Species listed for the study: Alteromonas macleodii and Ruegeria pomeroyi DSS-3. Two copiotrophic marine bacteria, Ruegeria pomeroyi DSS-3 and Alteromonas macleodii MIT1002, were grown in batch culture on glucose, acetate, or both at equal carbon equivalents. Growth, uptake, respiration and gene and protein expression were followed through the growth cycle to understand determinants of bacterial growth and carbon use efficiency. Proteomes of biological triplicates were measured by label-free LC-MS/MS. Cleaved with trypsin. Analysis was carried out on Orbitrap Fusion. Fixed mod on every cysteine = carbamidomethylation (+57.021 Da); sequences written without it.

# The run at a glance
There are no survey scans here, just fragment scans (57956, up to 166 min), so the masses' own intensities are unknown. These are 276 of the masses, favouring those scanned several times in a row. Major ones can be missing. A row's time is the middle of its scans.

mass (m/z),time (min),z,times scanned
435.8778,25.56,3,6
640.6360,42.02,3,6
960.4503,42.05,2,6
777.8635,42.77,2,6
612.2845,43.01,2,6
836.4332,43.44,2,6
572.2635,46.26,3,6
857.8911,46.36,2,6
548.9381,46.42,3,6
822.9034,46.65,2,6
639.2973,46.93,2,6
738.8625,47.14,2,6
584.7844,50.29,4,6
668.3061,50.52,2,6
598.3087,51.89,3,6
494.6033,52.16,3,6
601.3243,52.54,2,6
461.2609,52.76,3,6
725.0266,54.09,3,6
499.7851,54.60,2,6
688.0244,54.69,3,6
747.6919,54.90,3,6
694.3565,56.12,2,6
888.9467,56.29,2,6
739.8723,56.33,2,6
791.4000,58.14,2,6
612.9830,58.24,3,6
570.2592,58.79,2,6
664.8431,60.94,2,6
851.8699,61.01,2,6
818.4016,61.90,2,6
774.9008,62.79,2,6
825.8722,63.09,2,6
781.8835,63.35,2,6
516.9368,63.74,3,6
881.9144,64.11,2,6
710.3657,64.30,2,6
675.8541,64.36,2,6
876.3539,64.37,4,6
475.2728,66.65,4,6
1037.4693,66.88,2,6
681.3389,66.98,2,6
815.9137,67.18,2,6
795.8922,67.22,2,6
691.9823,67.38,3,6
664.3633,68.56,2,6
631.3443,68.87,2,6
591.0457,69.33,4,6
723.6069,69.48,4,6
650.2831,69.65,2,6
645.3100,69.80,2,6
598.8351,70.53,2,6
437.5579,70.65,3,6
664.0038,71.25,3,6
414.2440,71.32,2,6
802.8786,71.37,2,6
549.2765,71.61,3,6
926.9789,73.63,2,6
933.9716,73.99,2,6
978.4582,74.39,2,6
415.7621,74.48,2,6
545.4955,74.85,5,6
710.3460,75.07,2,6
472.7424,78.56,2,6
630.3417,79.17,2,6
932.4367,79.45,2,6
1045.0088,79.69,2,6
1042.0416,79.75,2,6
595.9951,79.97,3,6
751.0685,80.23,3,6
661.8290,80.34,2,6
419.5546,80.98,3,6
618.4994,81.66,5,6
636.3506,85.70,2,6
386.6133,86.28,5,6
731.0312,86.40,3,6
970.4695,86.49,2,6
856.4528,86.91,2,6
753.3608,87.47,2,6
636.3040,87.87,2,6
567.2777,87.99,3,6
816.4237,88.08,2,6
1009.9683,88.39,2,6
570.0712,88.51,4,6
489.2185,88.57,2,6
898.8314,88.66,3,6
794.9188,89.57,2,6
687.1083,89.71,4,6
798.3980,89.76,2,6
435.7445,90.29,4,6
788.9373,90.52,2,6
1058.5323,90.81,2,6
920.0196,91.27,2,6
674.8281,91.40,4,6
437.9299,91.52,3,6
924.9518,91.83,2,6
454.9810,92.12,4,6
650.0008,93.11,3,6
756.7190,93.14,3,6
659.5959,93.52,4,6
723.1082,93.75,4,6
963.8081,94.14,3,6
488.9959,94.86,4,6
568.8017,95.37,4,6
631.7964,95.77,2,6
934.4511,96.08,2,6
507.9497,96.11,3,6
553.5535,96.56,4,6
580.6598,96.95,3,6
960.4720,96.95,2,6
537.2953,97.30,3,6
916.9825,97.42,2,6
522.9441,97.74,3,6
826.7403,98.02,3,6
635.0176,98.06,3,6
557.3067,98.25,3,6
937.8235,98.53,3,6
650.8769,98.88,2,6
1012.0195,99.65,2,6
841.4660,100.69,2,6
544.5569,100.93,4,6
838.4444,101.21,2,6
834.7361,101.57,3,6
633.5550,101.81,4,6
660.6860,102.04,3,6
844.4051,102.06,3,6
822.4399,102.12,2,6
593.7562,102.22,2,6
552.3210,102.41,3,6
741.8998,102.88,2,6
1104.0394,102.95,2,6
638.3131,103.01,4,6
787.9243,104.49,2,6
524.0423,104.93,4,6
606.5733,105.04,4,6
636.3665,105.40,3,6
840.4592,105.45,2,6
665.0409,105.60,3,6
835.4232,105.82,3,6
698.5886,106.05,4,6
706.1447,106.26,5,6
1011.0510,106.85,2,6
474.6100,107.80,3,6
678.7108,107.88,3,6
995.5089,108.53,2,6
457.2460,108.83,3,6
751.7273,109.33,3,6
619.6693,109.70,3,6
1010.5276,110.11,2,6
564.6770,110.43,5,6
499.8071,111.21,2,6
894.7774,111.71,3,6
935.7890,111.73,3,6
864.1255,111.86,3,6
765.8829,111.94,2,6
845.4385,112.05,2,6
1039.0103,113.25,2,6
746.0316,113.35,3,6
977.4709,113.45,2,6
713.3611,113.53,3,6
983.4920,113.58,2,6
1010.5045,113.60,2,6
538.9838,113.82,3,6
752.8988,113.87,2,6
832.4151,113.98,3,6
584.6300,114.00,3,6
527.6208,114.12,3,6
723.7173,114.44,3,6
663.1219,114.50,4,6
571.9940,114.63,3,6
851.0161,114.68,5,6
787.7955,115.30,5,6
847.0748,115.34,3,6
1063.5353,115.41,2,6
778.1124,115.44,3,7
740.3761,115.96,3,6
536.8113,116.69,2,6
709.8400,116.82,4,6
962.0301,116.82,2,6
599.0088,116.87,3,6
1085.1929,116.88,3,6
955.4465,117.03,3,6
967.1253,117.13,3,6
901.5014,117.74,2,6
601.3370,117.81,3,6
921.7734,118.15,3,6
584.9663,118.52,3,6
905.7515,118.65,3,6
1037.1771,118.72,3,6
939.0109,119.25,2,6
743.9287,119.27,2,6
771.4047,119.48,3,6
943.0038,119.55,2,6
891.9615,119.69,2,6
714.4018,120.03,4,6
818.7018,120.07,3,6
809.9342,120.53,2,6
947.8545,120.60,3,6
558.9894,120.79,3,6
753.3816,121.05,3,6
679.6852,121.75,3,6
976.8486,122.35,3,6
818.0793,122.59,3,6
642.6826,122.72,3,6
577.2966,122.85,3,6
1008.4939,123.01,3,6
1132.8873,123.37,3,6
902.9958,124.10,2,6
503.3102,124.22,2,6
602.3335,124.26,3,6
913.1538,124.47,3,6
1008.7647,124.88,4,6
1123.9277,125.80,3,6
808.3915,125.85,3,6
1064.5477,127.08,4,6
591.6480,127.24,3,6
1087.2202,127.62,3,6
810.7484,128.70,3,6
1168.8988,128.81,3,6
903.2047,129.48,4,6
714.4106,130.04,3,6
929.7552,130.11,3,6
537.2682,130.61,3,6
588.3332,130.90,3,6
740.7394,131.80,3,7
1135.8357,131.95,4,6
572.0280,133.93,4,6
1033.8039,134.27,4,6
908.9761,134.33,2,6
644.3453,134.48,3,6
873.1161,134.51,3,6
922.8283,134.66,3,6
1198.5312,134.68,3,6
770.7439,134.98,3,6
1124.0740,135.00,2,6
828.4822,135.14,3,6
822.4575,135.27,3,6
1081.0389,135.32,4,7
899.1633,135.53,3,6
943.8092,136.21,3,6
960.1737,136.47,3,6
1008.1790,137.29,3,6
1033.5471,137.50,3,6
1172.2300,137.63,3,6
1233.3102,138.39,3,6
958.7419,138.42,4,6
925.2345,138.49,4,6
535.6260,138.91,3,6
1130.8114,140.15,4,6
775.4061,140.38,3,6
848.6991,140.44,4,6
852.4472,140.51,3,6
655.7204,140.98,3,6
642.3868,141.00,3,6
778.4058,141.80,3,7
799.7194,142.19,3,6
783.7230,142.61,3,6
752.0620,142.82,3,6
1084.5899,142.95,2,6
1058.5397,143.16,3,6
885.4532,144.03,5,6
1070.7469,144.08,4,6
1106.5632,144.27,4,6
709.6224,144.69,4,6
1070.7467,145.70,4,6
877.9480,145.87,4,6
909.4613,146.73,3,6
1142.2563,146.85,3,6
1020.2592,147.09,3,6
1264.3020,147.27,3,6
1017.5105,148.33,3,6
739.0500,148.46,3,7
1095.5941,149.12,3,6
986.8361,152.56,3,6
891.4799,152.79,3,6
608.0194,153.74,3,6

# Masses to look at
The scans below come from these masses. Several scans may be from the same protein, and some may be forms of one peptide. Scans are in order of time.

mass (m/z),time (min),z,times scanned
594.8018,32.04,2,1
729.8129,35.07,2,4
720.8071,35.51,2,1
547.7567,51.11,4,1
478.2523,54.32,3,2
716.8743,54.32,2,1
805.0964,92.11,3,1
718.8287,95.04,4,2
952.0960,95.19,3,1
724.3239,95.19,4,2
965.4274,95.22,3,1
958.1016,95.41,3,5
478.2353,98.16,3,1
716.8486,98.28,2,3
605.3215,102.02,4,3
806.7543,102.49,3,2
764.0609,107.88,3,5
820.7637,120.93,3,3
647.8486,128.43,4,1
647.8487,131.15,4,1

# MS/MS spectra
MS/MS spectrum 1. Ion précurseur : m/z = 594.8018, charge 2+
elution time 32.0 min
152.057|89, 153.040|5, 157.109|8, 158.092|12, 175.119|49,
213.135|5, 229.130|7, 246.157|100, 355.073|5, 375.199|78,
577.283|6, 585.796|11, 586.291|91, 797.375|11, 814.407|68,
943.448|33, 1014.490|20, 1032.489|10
Matches:
#1 RTQAEIDEAR (99%)
Protein: Ubiquinol-cytochrome c reductase iron-sulfur subunit (petA, Q5LX56)
Peak annotations:
157.11  y1-H2O
158.09  y1-NH3
175.12  y1
229.13  y2-NH3
246.16  y2
375.20  y3
585.80  prec-H2O 2+
586.29  b5
797.38  b7-NH3
814.41  b7
943.45  b8
1014.49  b9
1032.49  y9

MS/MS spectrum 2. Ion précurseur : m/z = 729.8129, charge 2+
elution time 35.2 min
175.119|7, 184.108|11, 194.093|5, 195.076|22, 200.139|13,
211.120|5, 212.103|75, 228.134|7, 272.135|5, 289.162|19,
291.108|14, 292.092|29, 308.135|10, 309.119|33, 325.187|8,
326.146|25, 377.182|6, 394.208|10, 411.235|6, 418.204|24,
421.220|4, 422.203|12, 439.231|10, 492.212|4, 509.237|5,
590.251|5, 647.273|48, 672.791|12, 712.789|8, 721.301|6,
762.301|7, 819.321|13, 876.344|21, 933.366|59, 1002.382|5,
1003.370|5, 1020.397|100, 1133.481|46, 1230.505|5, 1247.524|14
Matches:
#1 NPNLSGGGDGGDENR (99%)
Protein: Ubiquinol-cytochrome c reductase iron-sulfur subunit (petA, Q5LX56)
Peak annotations:
175.12  y1
184.11  a2
194.09  b2-H2O
195.08  b2-NH3
200.14  internal-NL-CO
212.10  b2
228.13  internal-NL
272.14  y2-NH3
289.16  y2
308.14  b3-H2O
309.12  b3-NH3
325.19  internal-PNL
326.15  b3
411.24  a4
418.20  y3
421.22  b4-H2O
422.20  b4-NH3
439.23  b4
509.24  b5-NH3
590.25  y5
647.27  y6
672.79  y14 2+
721.30  prec-NH3 2+
762.30  y7
819.32  y8
876.34  y9
933.37  y10
1002.38  y11-H2O
1003.37  y11-NH3
1020.40  y11
1133.48  y12
1230.51  y13-NH3
1247.52  y13

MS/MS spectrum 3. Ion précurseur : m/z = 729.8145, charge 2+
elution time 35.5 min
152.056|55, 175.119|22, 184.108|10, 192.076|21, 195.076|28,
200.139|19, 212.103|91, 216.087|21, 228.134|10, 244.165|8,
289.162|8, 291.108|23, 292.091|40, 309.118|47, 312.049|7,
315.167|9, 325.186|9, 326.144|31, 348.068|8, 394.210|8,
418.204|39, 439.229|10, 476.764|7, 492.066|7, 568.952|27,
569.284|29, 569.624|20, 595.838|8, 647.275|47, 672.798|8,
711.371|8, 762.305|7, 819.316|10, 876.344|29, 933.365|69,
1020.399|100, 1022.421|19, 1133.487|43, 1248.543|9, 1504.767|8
The same precursor as scan 2 and at about the same time. Shared peaks include scan 2's y6, y7, y8, y9, y10, y11, y12 and y14 2+.
Matches:
#1 NPNLSGGGDGGDENR (99%)
Protein: Ubiquinol-cytochrome c reductase iron-sulfur subunit (petA, Q5LX56)
Peak annotations:
175.12  y1
184.11  a2
195.08  b2-NH3
200.14  internal-NL-CO
212.10  b2
228.13  internal-NL
289.16  y2
309.12  b3-NH3
315.17  internal-NLS
325.19  internal-PNL
326.14  b3
418.20  y3
439.23  b4
647.28  y6
672.80  y14 2+
762.31  y7
819.32  y8
876.34  y9
933.37  y10
1020.40  y11
1133.49  y12

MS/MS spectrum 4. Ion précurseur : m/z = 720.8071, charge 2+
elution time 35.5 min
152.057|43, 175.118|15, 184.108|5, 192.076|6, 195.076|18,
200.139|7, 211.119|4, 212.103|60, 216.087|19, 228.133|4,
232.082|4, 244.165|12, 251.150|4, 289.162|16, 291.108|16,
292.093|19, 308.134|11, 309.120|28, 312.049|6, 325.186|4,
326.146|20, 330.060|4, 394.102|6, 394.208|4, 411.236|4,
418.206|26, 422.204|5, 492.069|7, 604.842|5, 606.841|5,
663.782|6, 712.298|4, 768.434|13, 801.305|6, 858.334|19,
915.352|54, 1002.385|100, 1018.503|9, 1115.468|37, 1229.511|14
Matches:
#1 NPNLSGGGD(-h2o)GGDENR (45%)
#2 NPNLSGGGDGGD(-h2o)ENR (45%)
These differ only in where the modification sits.
Protein: Ubiquinol-cytochrome c reductase iron-sulfur subunit (petA, Q5LX56)
Peak annotations (best match):
175.12  y1
184.11  a2
195.08  b2-NH3
200.14  internal-NL-CO
212.10  b2
228.13  internal-NL
289.16  y2
308.13  b3-H2O
309.12  b3-NH3
325.19  internal-PNL
326.15  b3
418.21  y3
422.20  b4-NH3
663.78  y14 2+
712.30  prec-NH3 2+
801.31  y8
858.33  y9
915.35  y10
1002.39  y11
1115.47  y12
1229.51  y13

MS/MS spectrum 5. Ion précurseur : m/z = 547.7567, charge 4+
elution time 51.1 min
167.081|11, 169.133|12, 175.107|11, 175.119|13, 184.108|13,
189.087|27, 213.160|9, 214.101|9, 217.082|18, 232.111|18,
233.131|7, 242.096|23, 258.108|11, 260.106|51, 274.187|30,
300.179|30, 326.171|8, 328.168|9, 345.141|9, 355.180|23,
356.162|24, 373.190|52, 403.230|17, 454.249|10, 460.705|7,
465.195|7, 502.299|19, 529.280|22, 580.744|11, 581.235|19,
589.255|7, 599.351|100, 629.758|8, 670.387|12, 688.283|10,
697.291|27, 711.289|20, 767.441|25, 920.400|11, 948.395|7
Matches:
#1 SEQEPHSGHDGPYPAPVEVR (99%)
Protein: Thioesterase family protein (SPO0836, Q5LV66)
Peak annotations:
175.12  y1
189.09  a2
217.08  b2
258.11  internal-EQ
274.19  y2
300.18  y5 2+
326.17  internal-PVE
345.14  b3
403.23  y3
502.30  y4
581.24  b11 2+
599.35  y5
629.76  b12 2+
670.39  y6
711.29  b13 2+
767.44  y7

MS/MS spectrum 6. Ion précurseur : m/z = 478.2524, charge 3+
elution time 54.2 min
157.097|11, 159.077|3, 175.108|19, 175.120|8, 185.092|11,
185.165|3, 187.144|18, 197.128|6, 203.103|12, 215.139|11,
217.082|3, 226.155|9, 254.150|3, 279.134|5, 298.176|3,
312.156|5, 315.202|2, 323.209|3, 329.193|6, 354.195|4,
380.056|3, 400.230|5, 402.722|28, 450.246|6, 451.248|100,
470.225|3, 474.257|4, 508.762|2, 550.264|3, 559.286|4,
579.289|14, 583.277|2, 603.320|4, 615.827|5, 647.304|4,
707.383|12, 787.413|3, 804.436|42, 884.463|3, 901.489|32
Matches:
#1 TTLTDPPKEQFR (99%)
Protein: Glutamate/glutamine/aspartate/asparagine ABC transporter, permease protein (SPO0520, Q5LW23)
Peak annotations:
175.11  a2
175.12  y1
185.09  b2-H2O
187.14  internal-TL-CO
197.13  internal-TL-H2O
203.10  b2
215.14  internal-TL
217.08  internal-TD
226.16  internal-PK
298.18  b3-H2O
323.21  internal-PPK
354.20  y5 2+
402.72  y6 2+
450.25  y3
451.25  y7 2+
508.76  y8 2+
559.29  y9 2+
579.29  y4
615.83  y10 2+
707.38  y5
787.41  y6-NH3
804.44  y6
884.46  y7-NH3
901.49  y7

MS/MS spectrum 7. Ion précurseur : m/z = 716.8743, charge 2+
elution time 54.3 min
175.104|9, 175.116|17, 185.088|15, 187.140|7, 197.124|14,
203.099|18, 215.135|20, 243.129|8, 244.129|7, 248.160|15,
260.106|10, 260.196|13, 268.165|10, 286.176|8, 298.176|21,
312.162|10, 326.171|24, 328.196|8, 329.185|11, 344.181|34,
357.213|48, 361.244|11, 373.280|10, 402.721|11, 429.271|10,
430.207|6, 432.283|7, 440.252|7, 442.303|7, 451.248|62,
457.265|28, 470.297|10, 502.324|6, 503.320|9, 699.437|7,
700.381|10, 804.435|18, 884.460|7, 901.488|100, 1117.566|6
Same neutral mass as scan 6, in a different charge state and at about the same time. The peaks in common include scan 6's y6, y6 2+, y7 and y7 2+.
Matches:
#1 TTLTDPPKEQFR (90%)
Protein: Glutamate/glutamine/aspartate/asparagine ABC transporter, permease protein (SPO0520, Q5LW23)
Peak annotations:
298.18  b3-H2O
402.72  y6 2+
451.25  y7 2+
804.44  y6
884.46  y7-NH3
901.49  y7
1117.57  y9

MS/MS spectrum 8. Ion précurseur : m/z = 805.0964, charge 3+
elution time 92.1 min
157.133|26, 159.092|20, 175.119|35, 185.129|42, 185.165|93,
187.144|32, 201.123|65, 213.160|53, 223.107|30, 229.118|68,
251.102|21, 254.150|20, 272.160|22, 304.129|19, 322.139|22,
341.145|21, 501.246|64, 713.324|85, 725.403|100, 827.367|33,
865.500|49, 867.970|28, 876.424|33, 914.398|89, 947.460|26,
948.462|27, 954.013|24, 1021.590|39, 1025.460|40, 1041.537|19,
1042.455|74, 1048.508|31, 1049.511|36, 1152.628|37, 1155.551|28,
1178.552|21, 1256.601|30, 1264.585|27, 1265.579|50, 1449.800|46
Matches: not identified
Seems to contain ions of: LVSWKPNESITIQSNPDYYR (3+, m/z 804.07): y1 175.12, b2 213.16, y3 501.25, y5 713.32, y6 827.37, y7 914.40, b9 1041.54, y8 1042.46

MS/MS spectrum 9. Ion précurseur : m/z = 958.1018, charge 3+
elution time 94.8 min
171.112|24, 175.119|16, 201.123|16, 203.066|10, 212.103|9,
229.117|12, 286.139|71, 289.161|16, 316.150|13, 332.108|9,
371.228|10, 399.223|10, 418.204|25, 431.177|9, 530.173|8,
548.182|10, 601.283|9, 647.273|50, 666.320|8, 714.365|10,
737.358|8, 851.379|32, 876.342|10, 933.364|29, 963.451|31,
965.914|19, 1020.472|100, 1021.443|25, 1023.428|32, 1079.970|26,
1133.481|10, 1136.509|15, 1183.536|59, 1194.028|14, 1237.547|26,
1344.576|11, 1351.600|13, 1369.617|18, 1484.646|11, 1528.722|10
Relative to scan 3, this peptide measures about 1413.67 Da heavier. Recurring here: scan 3's y1, y2, y3, y6, y9, y10 and y12.
Matches:
#1 AVDLSDLIDNDSRNPNLSGGGDGGDENR (99%)
Protein: Ubiquinol-cytochrome c reductase iron-sulfur subunit (petA, Q5LX56)
Peak annotations:
171.11  b2
175.12  y1
201.12  internal-LS
203.07  internal-SD
212.10  internal-NP
229.12  internal-DL
286.14  b3
289.16  y2
316.15  internal-DLS
371.23  a4
399.22  b4
418.20  y3
431.18  internal-DLSD
601.28  b6
647.27  y6
714.37  b7
851.38  y17 2+
876.34  y9
933.36  y10
965.91  y19 2+
1023.43  y20 2+
1079.97  y21 2+
1133.48  y12
1136.51  y22 2+
1194.03  y23 2+
1237.55  y24 2+
1344.58  y14
1351.60  y26 2+
1528.72  b14

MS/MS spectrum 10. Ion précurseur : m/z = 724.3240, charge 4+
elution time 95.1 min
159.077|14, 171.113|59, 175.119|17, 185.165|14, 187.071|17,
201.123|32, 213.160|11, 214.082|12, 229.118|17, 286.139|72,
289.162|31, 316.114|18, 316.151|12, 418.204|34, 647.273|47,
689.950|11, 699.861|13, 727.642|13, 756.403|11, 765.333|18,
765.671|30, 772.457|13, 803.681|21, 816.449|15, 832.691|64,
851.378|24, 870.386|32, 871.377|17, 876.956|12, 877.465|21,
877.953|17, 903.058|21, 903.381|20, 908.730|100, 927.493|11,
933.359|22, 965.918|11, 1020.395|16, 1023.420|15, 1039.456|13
Matches: unassigned

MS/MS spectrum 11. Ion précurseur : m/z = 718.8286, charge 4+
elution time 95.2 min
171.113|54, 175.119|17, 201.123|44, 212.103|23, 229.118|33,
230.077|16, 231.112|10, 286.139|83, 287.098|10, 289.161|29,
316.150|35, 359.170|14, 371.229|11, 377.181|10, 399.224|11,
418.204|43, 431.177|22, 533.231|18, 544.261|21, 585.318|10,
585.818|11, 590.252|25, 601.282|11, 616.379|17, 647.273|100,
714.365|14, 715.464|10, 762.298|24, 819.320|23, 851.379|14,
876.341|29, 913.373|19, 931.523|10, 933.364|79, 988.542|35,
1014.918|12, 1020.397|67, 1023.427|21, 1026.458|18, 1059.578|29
Same neutral mass as scan 9, at another charge and at about the same time. Shared peaks include scan 9's y1, y2, y3, y6, y9, y10, y17 2+ and y20 2+.
Matches:
#1 AVDLSDLIDNDSRNPNLSGGGDGGDENR (99%)
Protein: Ubiquinol-cytochrome c reductase iron-sulfur subunit (petA, Q5LX56)
Peak annotations:
171.11  b2
175.12  y1
201.12  internal-LS
212.10  internal-NP
229.12  internal-DL
230.08  internal-DN
286.14  b3
287.10  internal-GGGD
289.16  y2
316.15  internal-DLS
371.23  a4
399.22  b4
418.20  y3
431.18  internal-DLSD
533.23  y4
590.25  y5
601.28  b6
647.27  y6
714.37  b7
762.30  y7
819.32  y8
851.38  y17 2+
876.34  y9
933.36  y10
1014.92  y20-NH3 2+
1020.40  y11
1023.43  y20 2+

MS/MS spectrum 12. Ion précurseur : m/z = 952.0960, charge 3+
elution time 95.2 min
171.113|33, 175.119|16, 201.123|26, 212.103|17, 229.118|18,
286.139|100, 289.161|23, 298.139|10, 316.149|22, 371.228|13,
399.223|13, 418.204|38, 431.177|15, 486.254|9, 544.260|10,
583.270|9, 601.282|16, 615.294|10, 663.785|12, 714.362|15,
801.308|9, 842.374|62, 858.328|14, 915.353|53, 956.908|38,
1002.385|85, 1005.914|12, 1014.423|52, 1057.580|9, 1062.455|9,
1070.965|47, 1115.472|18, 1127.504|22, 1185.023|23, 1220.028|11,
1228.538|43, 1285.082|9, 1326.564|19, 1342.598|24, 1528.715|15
Matches:
#1 AVDLSDLIDNDSRNPNLSGGGDGGD(-h2o)ENR (45%)
#2 AVDLSDLIDNDSRNPNLSGGGD(-h2o)GGDENR (45%)
These differ only in where the modification sits.
Protein: Ubiquinol-cytochrome c reductase iron-sulfur subunit (petA, Q5LX56)
Peak annotations (best match):
171.11  b2
175.12  y1
201.12  internal-LS
212.10  internal-NP
229.12  internal-DL
286.14  b3
289.16  y2
298.14  internal-DLS-H2O
316.15  internal-DLS
371.23  a4
399.22  b4
418.20  y3
431.18  internal-DLSD
486.25  b5
583.27  b6-H2O
601.28  b6
663.79  y14 2+
714.36  b7
801.31  y8
842.37  y17 2+
858.33  y9
915.35  y10
956.91  y19 2+
1002.39  y11
1005.91  y20-NH3 2+
1014.42  y20 2+
1062.46  y21-NH3 2+
1070.97  y21 2+
1115.47  y12
1127.50  y22 2+
1185.02  y23 2+
1220.03  y24-NH3 2+
1228.54  y24 2+
1285.08  y25 2+
1326.56  y14
1342.60  y26 2+
1528.72  b14

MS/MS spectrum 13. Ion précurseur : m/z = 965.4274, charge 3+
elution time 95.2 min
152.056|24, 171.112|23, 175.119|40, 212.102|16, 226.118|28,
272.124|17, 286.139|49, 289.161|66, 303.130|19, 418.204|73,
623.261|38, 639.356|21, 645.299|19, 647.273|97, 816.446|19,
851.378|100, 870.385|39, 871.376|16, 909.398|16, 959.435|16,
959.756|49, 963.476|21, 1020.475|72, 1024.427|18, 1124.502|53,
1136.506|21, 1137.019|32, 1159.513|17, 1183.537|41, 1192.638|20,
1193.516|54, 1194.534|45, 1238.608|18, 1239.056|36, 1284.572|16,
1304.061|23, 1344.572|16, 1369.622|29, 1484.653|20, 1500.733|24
Matches:
#1 AVDLSDLIDNDSRNPNLSGGGDGGDENR plus a sodium ion in place of a proton (+21.982 Da), site not determined (40%)
Protein: Ubiquinol-cytochrome c reductase iron-sulfur subunit (petA, Q5LX56), if the peptide is right
Peak annotations:
171.11  b2
175.12  y1
212.10  internal-NP
286.14  b3
289.16  y2
418.20  y3
623.26  b6
647.27  y6
851.38  y17 2+
870.39  y25 3+
959.76  prec-NH3 3+
1124.50  b22 2+
1136.51  y22 2+
1193.52  b11
1344.57  y14

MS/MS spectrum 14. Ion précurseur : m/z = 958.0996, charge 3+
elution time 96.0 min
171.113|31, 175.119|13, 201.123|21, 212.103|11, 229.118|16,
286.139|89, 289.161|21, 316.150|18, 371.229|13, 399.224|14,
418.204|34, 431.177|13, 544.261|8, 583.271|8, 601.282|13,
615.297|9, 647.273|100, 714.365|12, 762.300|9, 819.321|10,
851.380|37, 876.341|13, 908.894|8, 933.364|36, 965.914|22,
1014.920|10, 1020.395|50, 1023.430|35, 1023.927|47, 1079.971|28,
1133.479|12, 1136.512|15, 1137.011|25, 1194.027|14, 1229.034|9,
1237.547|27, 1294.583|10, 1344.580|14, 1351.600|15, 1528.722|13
Same precursor as scan 9. Recurring here: that scan's y17 2+, y19 2+, y20 2+, y21 2+, y22 2+, y23 2+, y24 2+ and y26 2+.
Matches:
#1 AVDLSDLIDNDSRNPNLSGGGDGGDENR (99%)
Protein: Ubiquinol-cytochrome c reductase iron-sulfur subunit (petA, Q5LX56)
Peak annotations:
171.11  b2
175.12  y1
201.12  internal-LS
212.10  internal-NP
229.12  internal-DL
286.14  b3
289.16  y2
316.15  internal-DLS
371.23  a4
399.22  b4
418.20  y3
431.18  internal-DLSD
583.27  b6-H2O
601.28  b6
647.27  y6
714.37  b7
762.30  y7
819.32  y8
851.38  y17 2+
876.34  y9
908.89  y18 2+
933.36  y10
965.91  y19 2+
1014.92  y20-NH3 2+
1020.40  y11
1023.43  y20 2+
1023.93  y20 2+ 13C
1079.97  y21 2+
1133.48  y12
1136.51  y22 2+
1137.01  y22 2+ 13C
1194.03  y23 2+
1229.03  y24-NH3 2+
1237.55  y24 2+
1344.58  y14
1351.60  y26 2+
1528.72  b14

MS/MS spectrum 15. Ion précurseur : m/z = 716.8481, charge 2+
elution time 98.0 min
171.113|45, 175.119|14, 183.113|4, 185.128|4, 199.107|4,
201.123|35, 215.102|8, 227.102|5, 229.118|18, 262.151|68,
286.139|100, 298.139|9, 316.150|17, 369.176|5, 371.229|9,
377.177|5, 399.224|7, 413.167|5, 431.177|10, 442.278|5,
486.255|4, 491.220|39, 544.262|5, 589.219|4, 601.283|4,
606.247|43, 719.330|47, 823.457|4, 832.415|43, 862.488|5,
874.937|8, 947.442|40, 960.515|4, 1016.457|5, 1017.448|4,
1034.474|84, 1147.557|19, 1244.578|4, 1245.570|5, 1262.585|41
Relative to scan 14, this peptide measures about 1439.60 Da lighter. Shared peaks include that scan's b2, b3, b4, b6 and y1.
Matches:
#1 AVDLSDLIDNDSR (99%)
Protein: Ubiquinol-cytochrome c reductase iron-sulfur subunit (petA, Q5LX56)
Peak annotations:
171.11  b2
175.12  y1
183.11  internal-LS-H2O
201.12  internal-LS
215.10  internal-VD
229.12  internal-DL
262.15  y2
286.14  b3
298.14  internal-DLS-H2O
316.15  internal-DLS
371.23  a4
377.18  y3
399.22  b4
431.18  internal-DLSD
486.26  b5
491.22  y4
589.22  y5-NH3
601.28  b6
606.25  y5
719.33  y6
832.42  y7
947.44  y8
1016.46  y9-H2O
1017.45  y9-NH3
1034.47  y9
1147.56  y10
1244.58  y11-H2O
1245.57  y11-H2O 13C
1262.59  y11

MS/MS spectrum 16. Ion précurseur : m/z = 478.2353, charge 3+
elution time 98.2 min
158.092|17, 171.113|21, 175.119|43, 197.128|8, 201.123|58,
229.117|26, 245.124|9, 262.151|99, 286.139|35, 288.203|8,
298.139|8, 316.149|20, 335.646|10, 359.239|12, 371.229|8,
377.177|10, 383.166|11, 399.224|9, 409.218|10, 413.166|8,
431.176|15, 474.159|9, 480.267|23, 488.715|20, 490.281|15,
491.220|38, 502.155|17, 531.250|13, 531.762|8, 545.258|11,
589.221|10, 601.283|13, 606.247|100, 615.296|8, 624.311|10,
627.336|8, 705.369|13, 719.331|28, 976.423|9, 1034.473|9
Same neutral mass as scan 15, at another charge and at about the same time. The peaks in common include scan 15's b6, y1, y2, y3, y4, y5, y6 and y9.
Matches:
#1 AVDLSDLIDNDSR (99%)
Protein: Ubiquinol-cytochrome c reductase iron-sulfur subunit (petA, Q5LX56)
Peak annotations:
158.09  y1-NH3
171.11  b2
175.12  y1
201.12  internal-LS
229.12  internal-DL
245.12  y2-NH3
262.15  y2
286.14  b3
298.14  internal-DLS-H2O
316.15  internal-DLS
371.23  a4
377.18  y3
399.22  b4
431.18  internal-DLSD
491.22  y4
589.22  y5-NH3
601.28  b6
606.25  y5
719.33  y6
1034.47  y9
Likely co-fragmented peptide: HGPDRSDPGGLLSQMLAR (4+, m/z 477.49): y3 359.24, y4 490.28, y6 705.37, b10 976.42

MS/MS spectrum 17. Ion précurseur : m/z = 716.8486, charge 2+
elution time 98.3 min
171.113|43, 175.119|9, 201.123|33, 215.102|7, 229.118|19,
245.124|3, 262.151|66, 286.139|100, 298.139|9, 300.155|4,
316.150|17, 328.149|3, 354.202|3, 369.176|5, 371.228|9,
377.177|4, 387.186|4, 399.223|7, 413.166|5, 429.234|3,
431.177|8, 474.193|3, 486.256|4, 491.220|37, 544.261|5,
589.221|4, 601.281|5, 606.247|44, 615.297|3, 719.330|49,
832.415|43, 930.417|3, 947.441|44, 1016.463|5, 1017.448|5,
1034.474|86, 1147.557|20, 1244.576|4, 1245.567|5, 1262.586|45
The same precursor as scan 15 and at about the same time. The peaks in common include scan 15's y4, y5, y6, y7, y8, y9, y10 and y11.
Matches:
#1 AVDLSDLIDNDSR (99%)
Protein: Ubiquinol-cytochrome c reductase iron-sulfur subunit (petA, Q5LX56)
Peak annotations:
171.11  b2
175.12  y1
201.12  internal-LS
215.10  internal-VD
229.12  internal-DL
245.12  y2-NH3
262.15  y2
286.14  b3
298.14  internal-DLS-H2O
316.15  internal-DLS
371.23  a4
377.18  y3
399.22  b4
429.23  internal-LSDL
431.18  internal-DLSD
474.19  y4-NH3
486.26  b5
491.22  y4
589.22  y5-NH3
601.28  b6
606.25  y5
719.33  y6
832.42  y7
930.42  y8-NH3
947.44  y8
1016.46  y9-H2O
1017.45  y9-NH3
1034.47  y9
1147.56  y10
1244.58  y11-H2O
1245.57  y11-NH3
1262.59  y11

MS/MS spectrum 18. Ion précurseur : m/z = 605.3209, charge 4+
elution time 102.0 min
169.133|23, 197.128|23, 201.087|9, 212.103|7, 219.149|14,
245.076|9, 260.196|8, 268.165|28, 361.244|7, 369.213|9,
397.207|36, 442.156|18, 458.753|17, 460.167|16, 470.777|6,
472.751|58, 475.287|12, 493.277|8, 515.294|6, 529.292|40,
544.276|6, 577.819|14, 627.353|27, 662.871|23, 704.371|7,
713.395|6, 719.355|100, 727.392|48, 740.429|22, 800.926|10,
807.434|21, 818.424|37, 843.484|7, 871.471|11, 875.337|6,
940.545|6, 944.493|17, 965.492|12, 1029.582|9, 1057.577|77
Matches:
#1 KGPAPENLHIPVAEFVDENTIK (99%)
Protein: Ubiquinol-cytochrome c reductase iron-sulfur subunit (petA, Q5LX56)
Peak annotations:
169.13  internal-PV-CO
197.13  internal-PV
201.09  internal-AE
245.08  internal-DE
260.20  y2
268.17  internal-PVA
361.24  y3
397.21  internal-PVAE
460.17  internal-DENT
472.75  b9 2+
475.29  y4
529.29  b10 2+
544.28  internal-PVAEF
577.82  b11 2+
627.35  b12 2+
662.87  b13 2+
704.37  internal-PENLHI
719.36  y6
727.39  b14 2+
800.93  b15 2+
807.43  b8
818.42  y7
944.49  b9
965.49  y8
1029.58  a10
1057.58  b10

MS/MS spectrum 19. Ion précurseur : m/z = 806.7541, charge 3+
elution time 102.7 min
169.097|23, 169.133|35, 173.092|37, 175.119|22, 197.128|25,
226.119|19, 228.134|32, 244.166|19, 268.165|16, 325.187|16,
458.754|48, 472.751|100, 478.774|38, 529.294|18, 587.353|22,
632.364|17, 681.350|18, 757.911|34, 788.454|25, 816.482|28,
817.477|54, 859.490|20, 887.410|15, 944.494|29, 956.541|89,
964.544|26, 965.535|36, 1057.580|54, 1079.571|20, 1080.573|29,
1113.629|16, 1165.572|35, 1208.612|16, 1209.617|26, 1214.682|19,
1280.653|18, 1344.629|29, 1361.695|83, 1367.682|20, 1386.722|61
Same neutral mass as scan 18, at another charge. The peaks in common include scan 18's b9, b9 2+, b10 and b10 2+.
Matches:
#1 KGPAPENLHIPVAEFVDENTIK (60%)
Protein: Ubiquinol-cytochrome c reductase iron-sulfur subunit (petA, Q5LX56), if the peptide is right
Peak annotations:
169.10  b2-NH3
226.12  internal-GPA
268.17  internal-PVA
472.75  b9 2+
529.29  b10 2+
681.35  y12 2+
944.49  b9
1057.58  b10
1165.57  y10
1361.70  y12
Likely co-fragmented peptide: LNLGYSHDVDFTVPAGVTVSTPK (3+, m/z 806.41): b2 228.13, y2 244.17, y6 632.36, y8 788.45, y9 859.49, y10 956.54

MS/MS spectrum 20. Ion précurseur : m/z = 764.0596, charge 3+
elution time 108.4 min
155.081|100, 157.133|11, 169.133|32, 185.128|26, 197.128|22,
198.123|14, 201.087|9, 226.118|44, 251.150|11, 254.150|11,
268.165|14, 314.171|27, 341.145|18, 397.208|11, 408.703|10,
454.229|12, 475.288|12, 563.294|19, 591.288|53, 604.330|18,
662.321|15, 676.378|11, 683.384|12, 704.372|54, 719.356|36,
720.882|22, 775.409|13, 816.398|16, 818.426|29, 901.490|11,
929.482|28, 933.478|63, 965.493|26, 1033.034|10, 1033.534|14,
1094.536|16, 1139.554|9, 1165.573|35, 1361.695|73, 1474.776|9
Compared with scan 18, the neutral mass is about 128.10 Da lighter. Recurring here: scan 18's y4, y6, y7 and y8. Shifted by that mass, divided by the ion's charge: that scan's b9 to 816.40 (b8 here), b9 2+ to 408.70 (b8 2+ here), b10 to 929.48 (b9 here).
Matches:
#1 GPAPENLHIPVAEFVDENTIK (99%)
Protein: Ubiquinol-cytochrome c reductase iron-sulfur subunit (petA, Q5LX56)
Peak annotations:
155.08  b2
169.13  internal-PV-CO
197.13  internal-PV
198.12  a3
201.09  internal-AE
226.12  b3
251.15  internal-LH
268.17  internal-PVA
341.15  internal-PEN
397.21  internal-PVAE
408.70  b8 2+
454.23  internal-PENL
475.29  y4
591.29  internal-PENLH
604.33  y5
704.37  internal-PENLHI
719.36  y6
816.40  b8
818.43  y7
901.49  a9
929.48  b9
965.49  y8
1033.03  y18 2+
1033.53  y18 2+ 13C
1094.54  y9
1165.57  y10
1361.70  y12
1474.78  y13

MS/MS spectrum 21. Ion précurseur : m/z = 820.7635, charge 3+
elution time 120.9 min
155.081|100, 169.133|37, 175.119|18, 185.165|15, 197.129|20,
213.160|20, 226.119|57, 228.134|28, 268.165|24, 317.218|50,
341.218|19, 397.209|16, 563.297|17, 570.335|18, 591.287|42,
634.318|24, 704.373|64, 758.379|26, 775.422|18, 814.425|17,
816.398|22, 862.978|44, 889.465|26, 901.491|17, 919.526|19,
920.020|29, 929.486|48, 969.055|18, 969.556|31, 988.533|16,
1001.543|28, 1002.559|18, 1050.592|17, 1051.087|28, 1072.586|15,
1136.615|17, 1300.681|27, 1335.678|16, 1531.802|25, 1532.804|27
Against scan 20, this peptide measures about 170.11 Da heavier. Recurring here: that scan's b2, b3, b8 and b9. Shifted by that mass: that scan's y6 to 889.47 (y8 here), y7 to 988.53 (y9 here), y10 to 1335.68 (y12 here), y12 to 1531.80 (y14 here).
Matches:
#1 GPAPENLHIPVAEFVDENTIKLG (90%)
Protein: Ubiquinol-cytochrome c reductase iron-sulfur subunit (petA, Q5LX56)
Peak annotations:
155.08  b2
226.12  b3
268.17  internal-PVA
317.22  y3
397.21  internal-PVAE
591.29  internal-PENLH
704.37  internal-PENLHI
814.43  y15-NH3 2+
816.40  b8
889.47  y8
901.49  a9
929.49  b9
988.53  y9
1335.68  y12
1531.80  y14
1532.80  y14 13C

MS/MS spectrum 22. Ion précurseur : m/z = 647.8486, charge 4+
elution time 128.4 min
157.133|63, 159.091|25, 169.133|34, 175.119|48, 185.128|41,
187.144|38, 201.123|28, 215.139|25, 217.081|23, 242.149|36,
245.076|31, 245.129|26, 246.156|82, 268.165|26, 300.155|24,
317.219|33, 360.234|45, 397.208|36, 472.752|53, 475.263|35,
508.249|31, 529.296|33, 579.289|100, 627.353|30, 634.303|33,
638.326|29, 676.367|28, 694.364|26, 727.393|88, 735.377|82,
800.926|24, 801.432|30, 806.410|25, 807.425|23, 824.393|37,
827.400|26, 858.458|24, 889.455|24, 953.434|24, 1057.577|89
Compared with scan 21, this peptide measures about 128.10 Da heavier. Recurring here: scan 21's y3 and y8. Shifted by that mass: that scan's b9 to 1057.58 (b10 here).
Matches:
#1 KGPAPENLHIPVAEFVDENTIKLG (90%)
Protein: Ubiquinol-cytochrome c reductase iron-sulfur subunit (petA, Q5LX56)
Peak annotations:
268.17  internal-PVA
300.16  internal-VAE
317.22  y3
397.21  internal-PVAE
472.75  b9 2+
529.30  b10 2+
627.35  b12 2+
727.39  b14 2+
800.93  b15 2+
801.43  b15 2+ 13C
807.43  b8
889.46  y8
1057.58  b10
Likely co-fragmented peptide: IGHGQVIDHMFLDGLEDAYDKGR (4+, m/z 647.32): y1 175.12, y3 360.23, y4 475.26, y5 638.33, y7 824.39, y8 953.43

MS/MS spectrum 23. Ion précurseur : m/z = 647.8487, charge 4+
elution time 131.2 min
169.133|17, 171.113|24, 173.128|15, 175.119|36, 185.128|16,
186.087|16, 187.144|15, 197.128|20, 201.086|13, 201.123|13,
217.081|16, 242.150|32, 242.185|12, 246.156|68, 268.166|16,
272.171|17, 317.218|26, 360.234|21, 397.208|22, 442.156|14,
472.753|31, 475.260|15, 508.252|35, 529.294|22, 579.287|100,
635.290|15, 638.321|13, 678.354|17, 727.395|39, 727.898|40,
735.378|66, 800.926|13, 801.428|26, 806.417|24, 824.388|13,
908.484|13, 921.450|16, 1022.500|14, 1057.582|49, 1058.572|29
The same precursor as scan 22, but 3 min later. Recurring here: scan 22's b9 2+, b10, b10 2+, b14 2+, b15 2+ and y3.
Matches:
#1 KGPAPENLHIPVAEFVDENTIKLG (60%)
Protein: Ubiquinol-cytochrome c reductase iron-sulfur subunit (petA, Q5LX56), if the peptide is right
Peak annotations:
171.11  y2-H2O
317.22  y3
472.75  b9 2+
529.29  b10 2+
727.40  b14 2+
727.90  b14 2+ 13C
800.93  b15 2+
1057.58  b10
Likely co-fragmented peptide: LQFDMSAETDAGVAFDAR (3+, m/z 648.63): y1 175.12, b2 242.15, y2 246.16, y4 508.25, y5 579.29, b5 635.29, y6 678.35, y7 735.38, y8 806.42, y9 921.45

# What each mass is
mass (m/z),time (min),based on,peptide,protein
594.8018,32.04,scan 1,RTQAEIDEAR,petA
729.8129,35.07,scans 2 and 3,NPNLSGGGDGGDENR,petA
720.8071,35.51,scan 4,NPNLSGGGD(-h2o)GGDENR (site uncertain),petA
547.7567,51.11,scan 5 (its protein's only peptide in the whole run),SEQEPHSGHDGPYPAPVEVR,Thioesterase family protein (Q5LV66) (rests on one peptide)
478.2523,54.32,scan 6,TTLTDPPKEQFR,"Glutamate/glutamine/aspartate/asparagine ABC transporter, permease protein (Q5LW23)"
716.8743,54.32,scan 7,TTLTDPPKEQFR,"Glutamate/glutamine/aspartate/asparagine ABC transporter, permease protein (Q5LW23)"
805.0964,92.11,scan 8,unknown,-
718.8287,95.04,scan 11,AVDLSDLIDNDSRNPNLSGGGDGGDENR,petA
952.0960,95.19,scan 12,AVDLSDLIDNDSRNPNLSGGGDGGD(-h2o)ENR (site uncertain),petA
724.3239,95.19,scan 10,unknown,-
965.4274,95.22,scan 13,AVDLSDLIDNDSRNPNLSGGGDGGDENR with a sodium ion in place of a proton (+21.982 Da); the site is not settled (only a guess),"petA, if the peptide is right"
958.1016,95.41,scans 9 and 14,AVDLSDLIDNDSRNPNLSGGGDGGDENR,petA
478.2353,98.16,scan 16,AVDLSDLIDNDSR,petA
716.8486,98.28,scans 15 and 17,AVDLSDLIDNDSR,petA
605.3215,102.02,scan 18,KGPAPENLHIPVAEFVDENTIK,petA
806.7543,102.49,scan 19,KGPAPENLHIPVAEFVDENTIK (uncertain),"petA, if the peptide is right"
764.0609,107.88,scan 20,GPAPENLHIPVAEFVDENTIK,petA
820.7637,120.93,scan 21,GPAPENLHIPVAEFVDENTIKLG,petA
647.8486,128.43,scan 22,KGPAPENLHIPVAEFVDENTIKLG,petA
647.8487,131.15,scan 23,KGPAPENLHIPVAEFVDENTIKLG (uncertain),"petA, if the peptide is right"

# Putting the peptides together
- Scans 1, 2, 3, 4, 9, 11, 12, 14, 15, 16, 17, 18, 20, 21 and 22: 8 peptides of Ubiquinol-cytochrome c reductase iron-sulfur subunit (petA, Q5LX56). These scans cover residues 77-114 and 164-187 of its 187 residues. Scans 13, 19 and 23 may belong here too.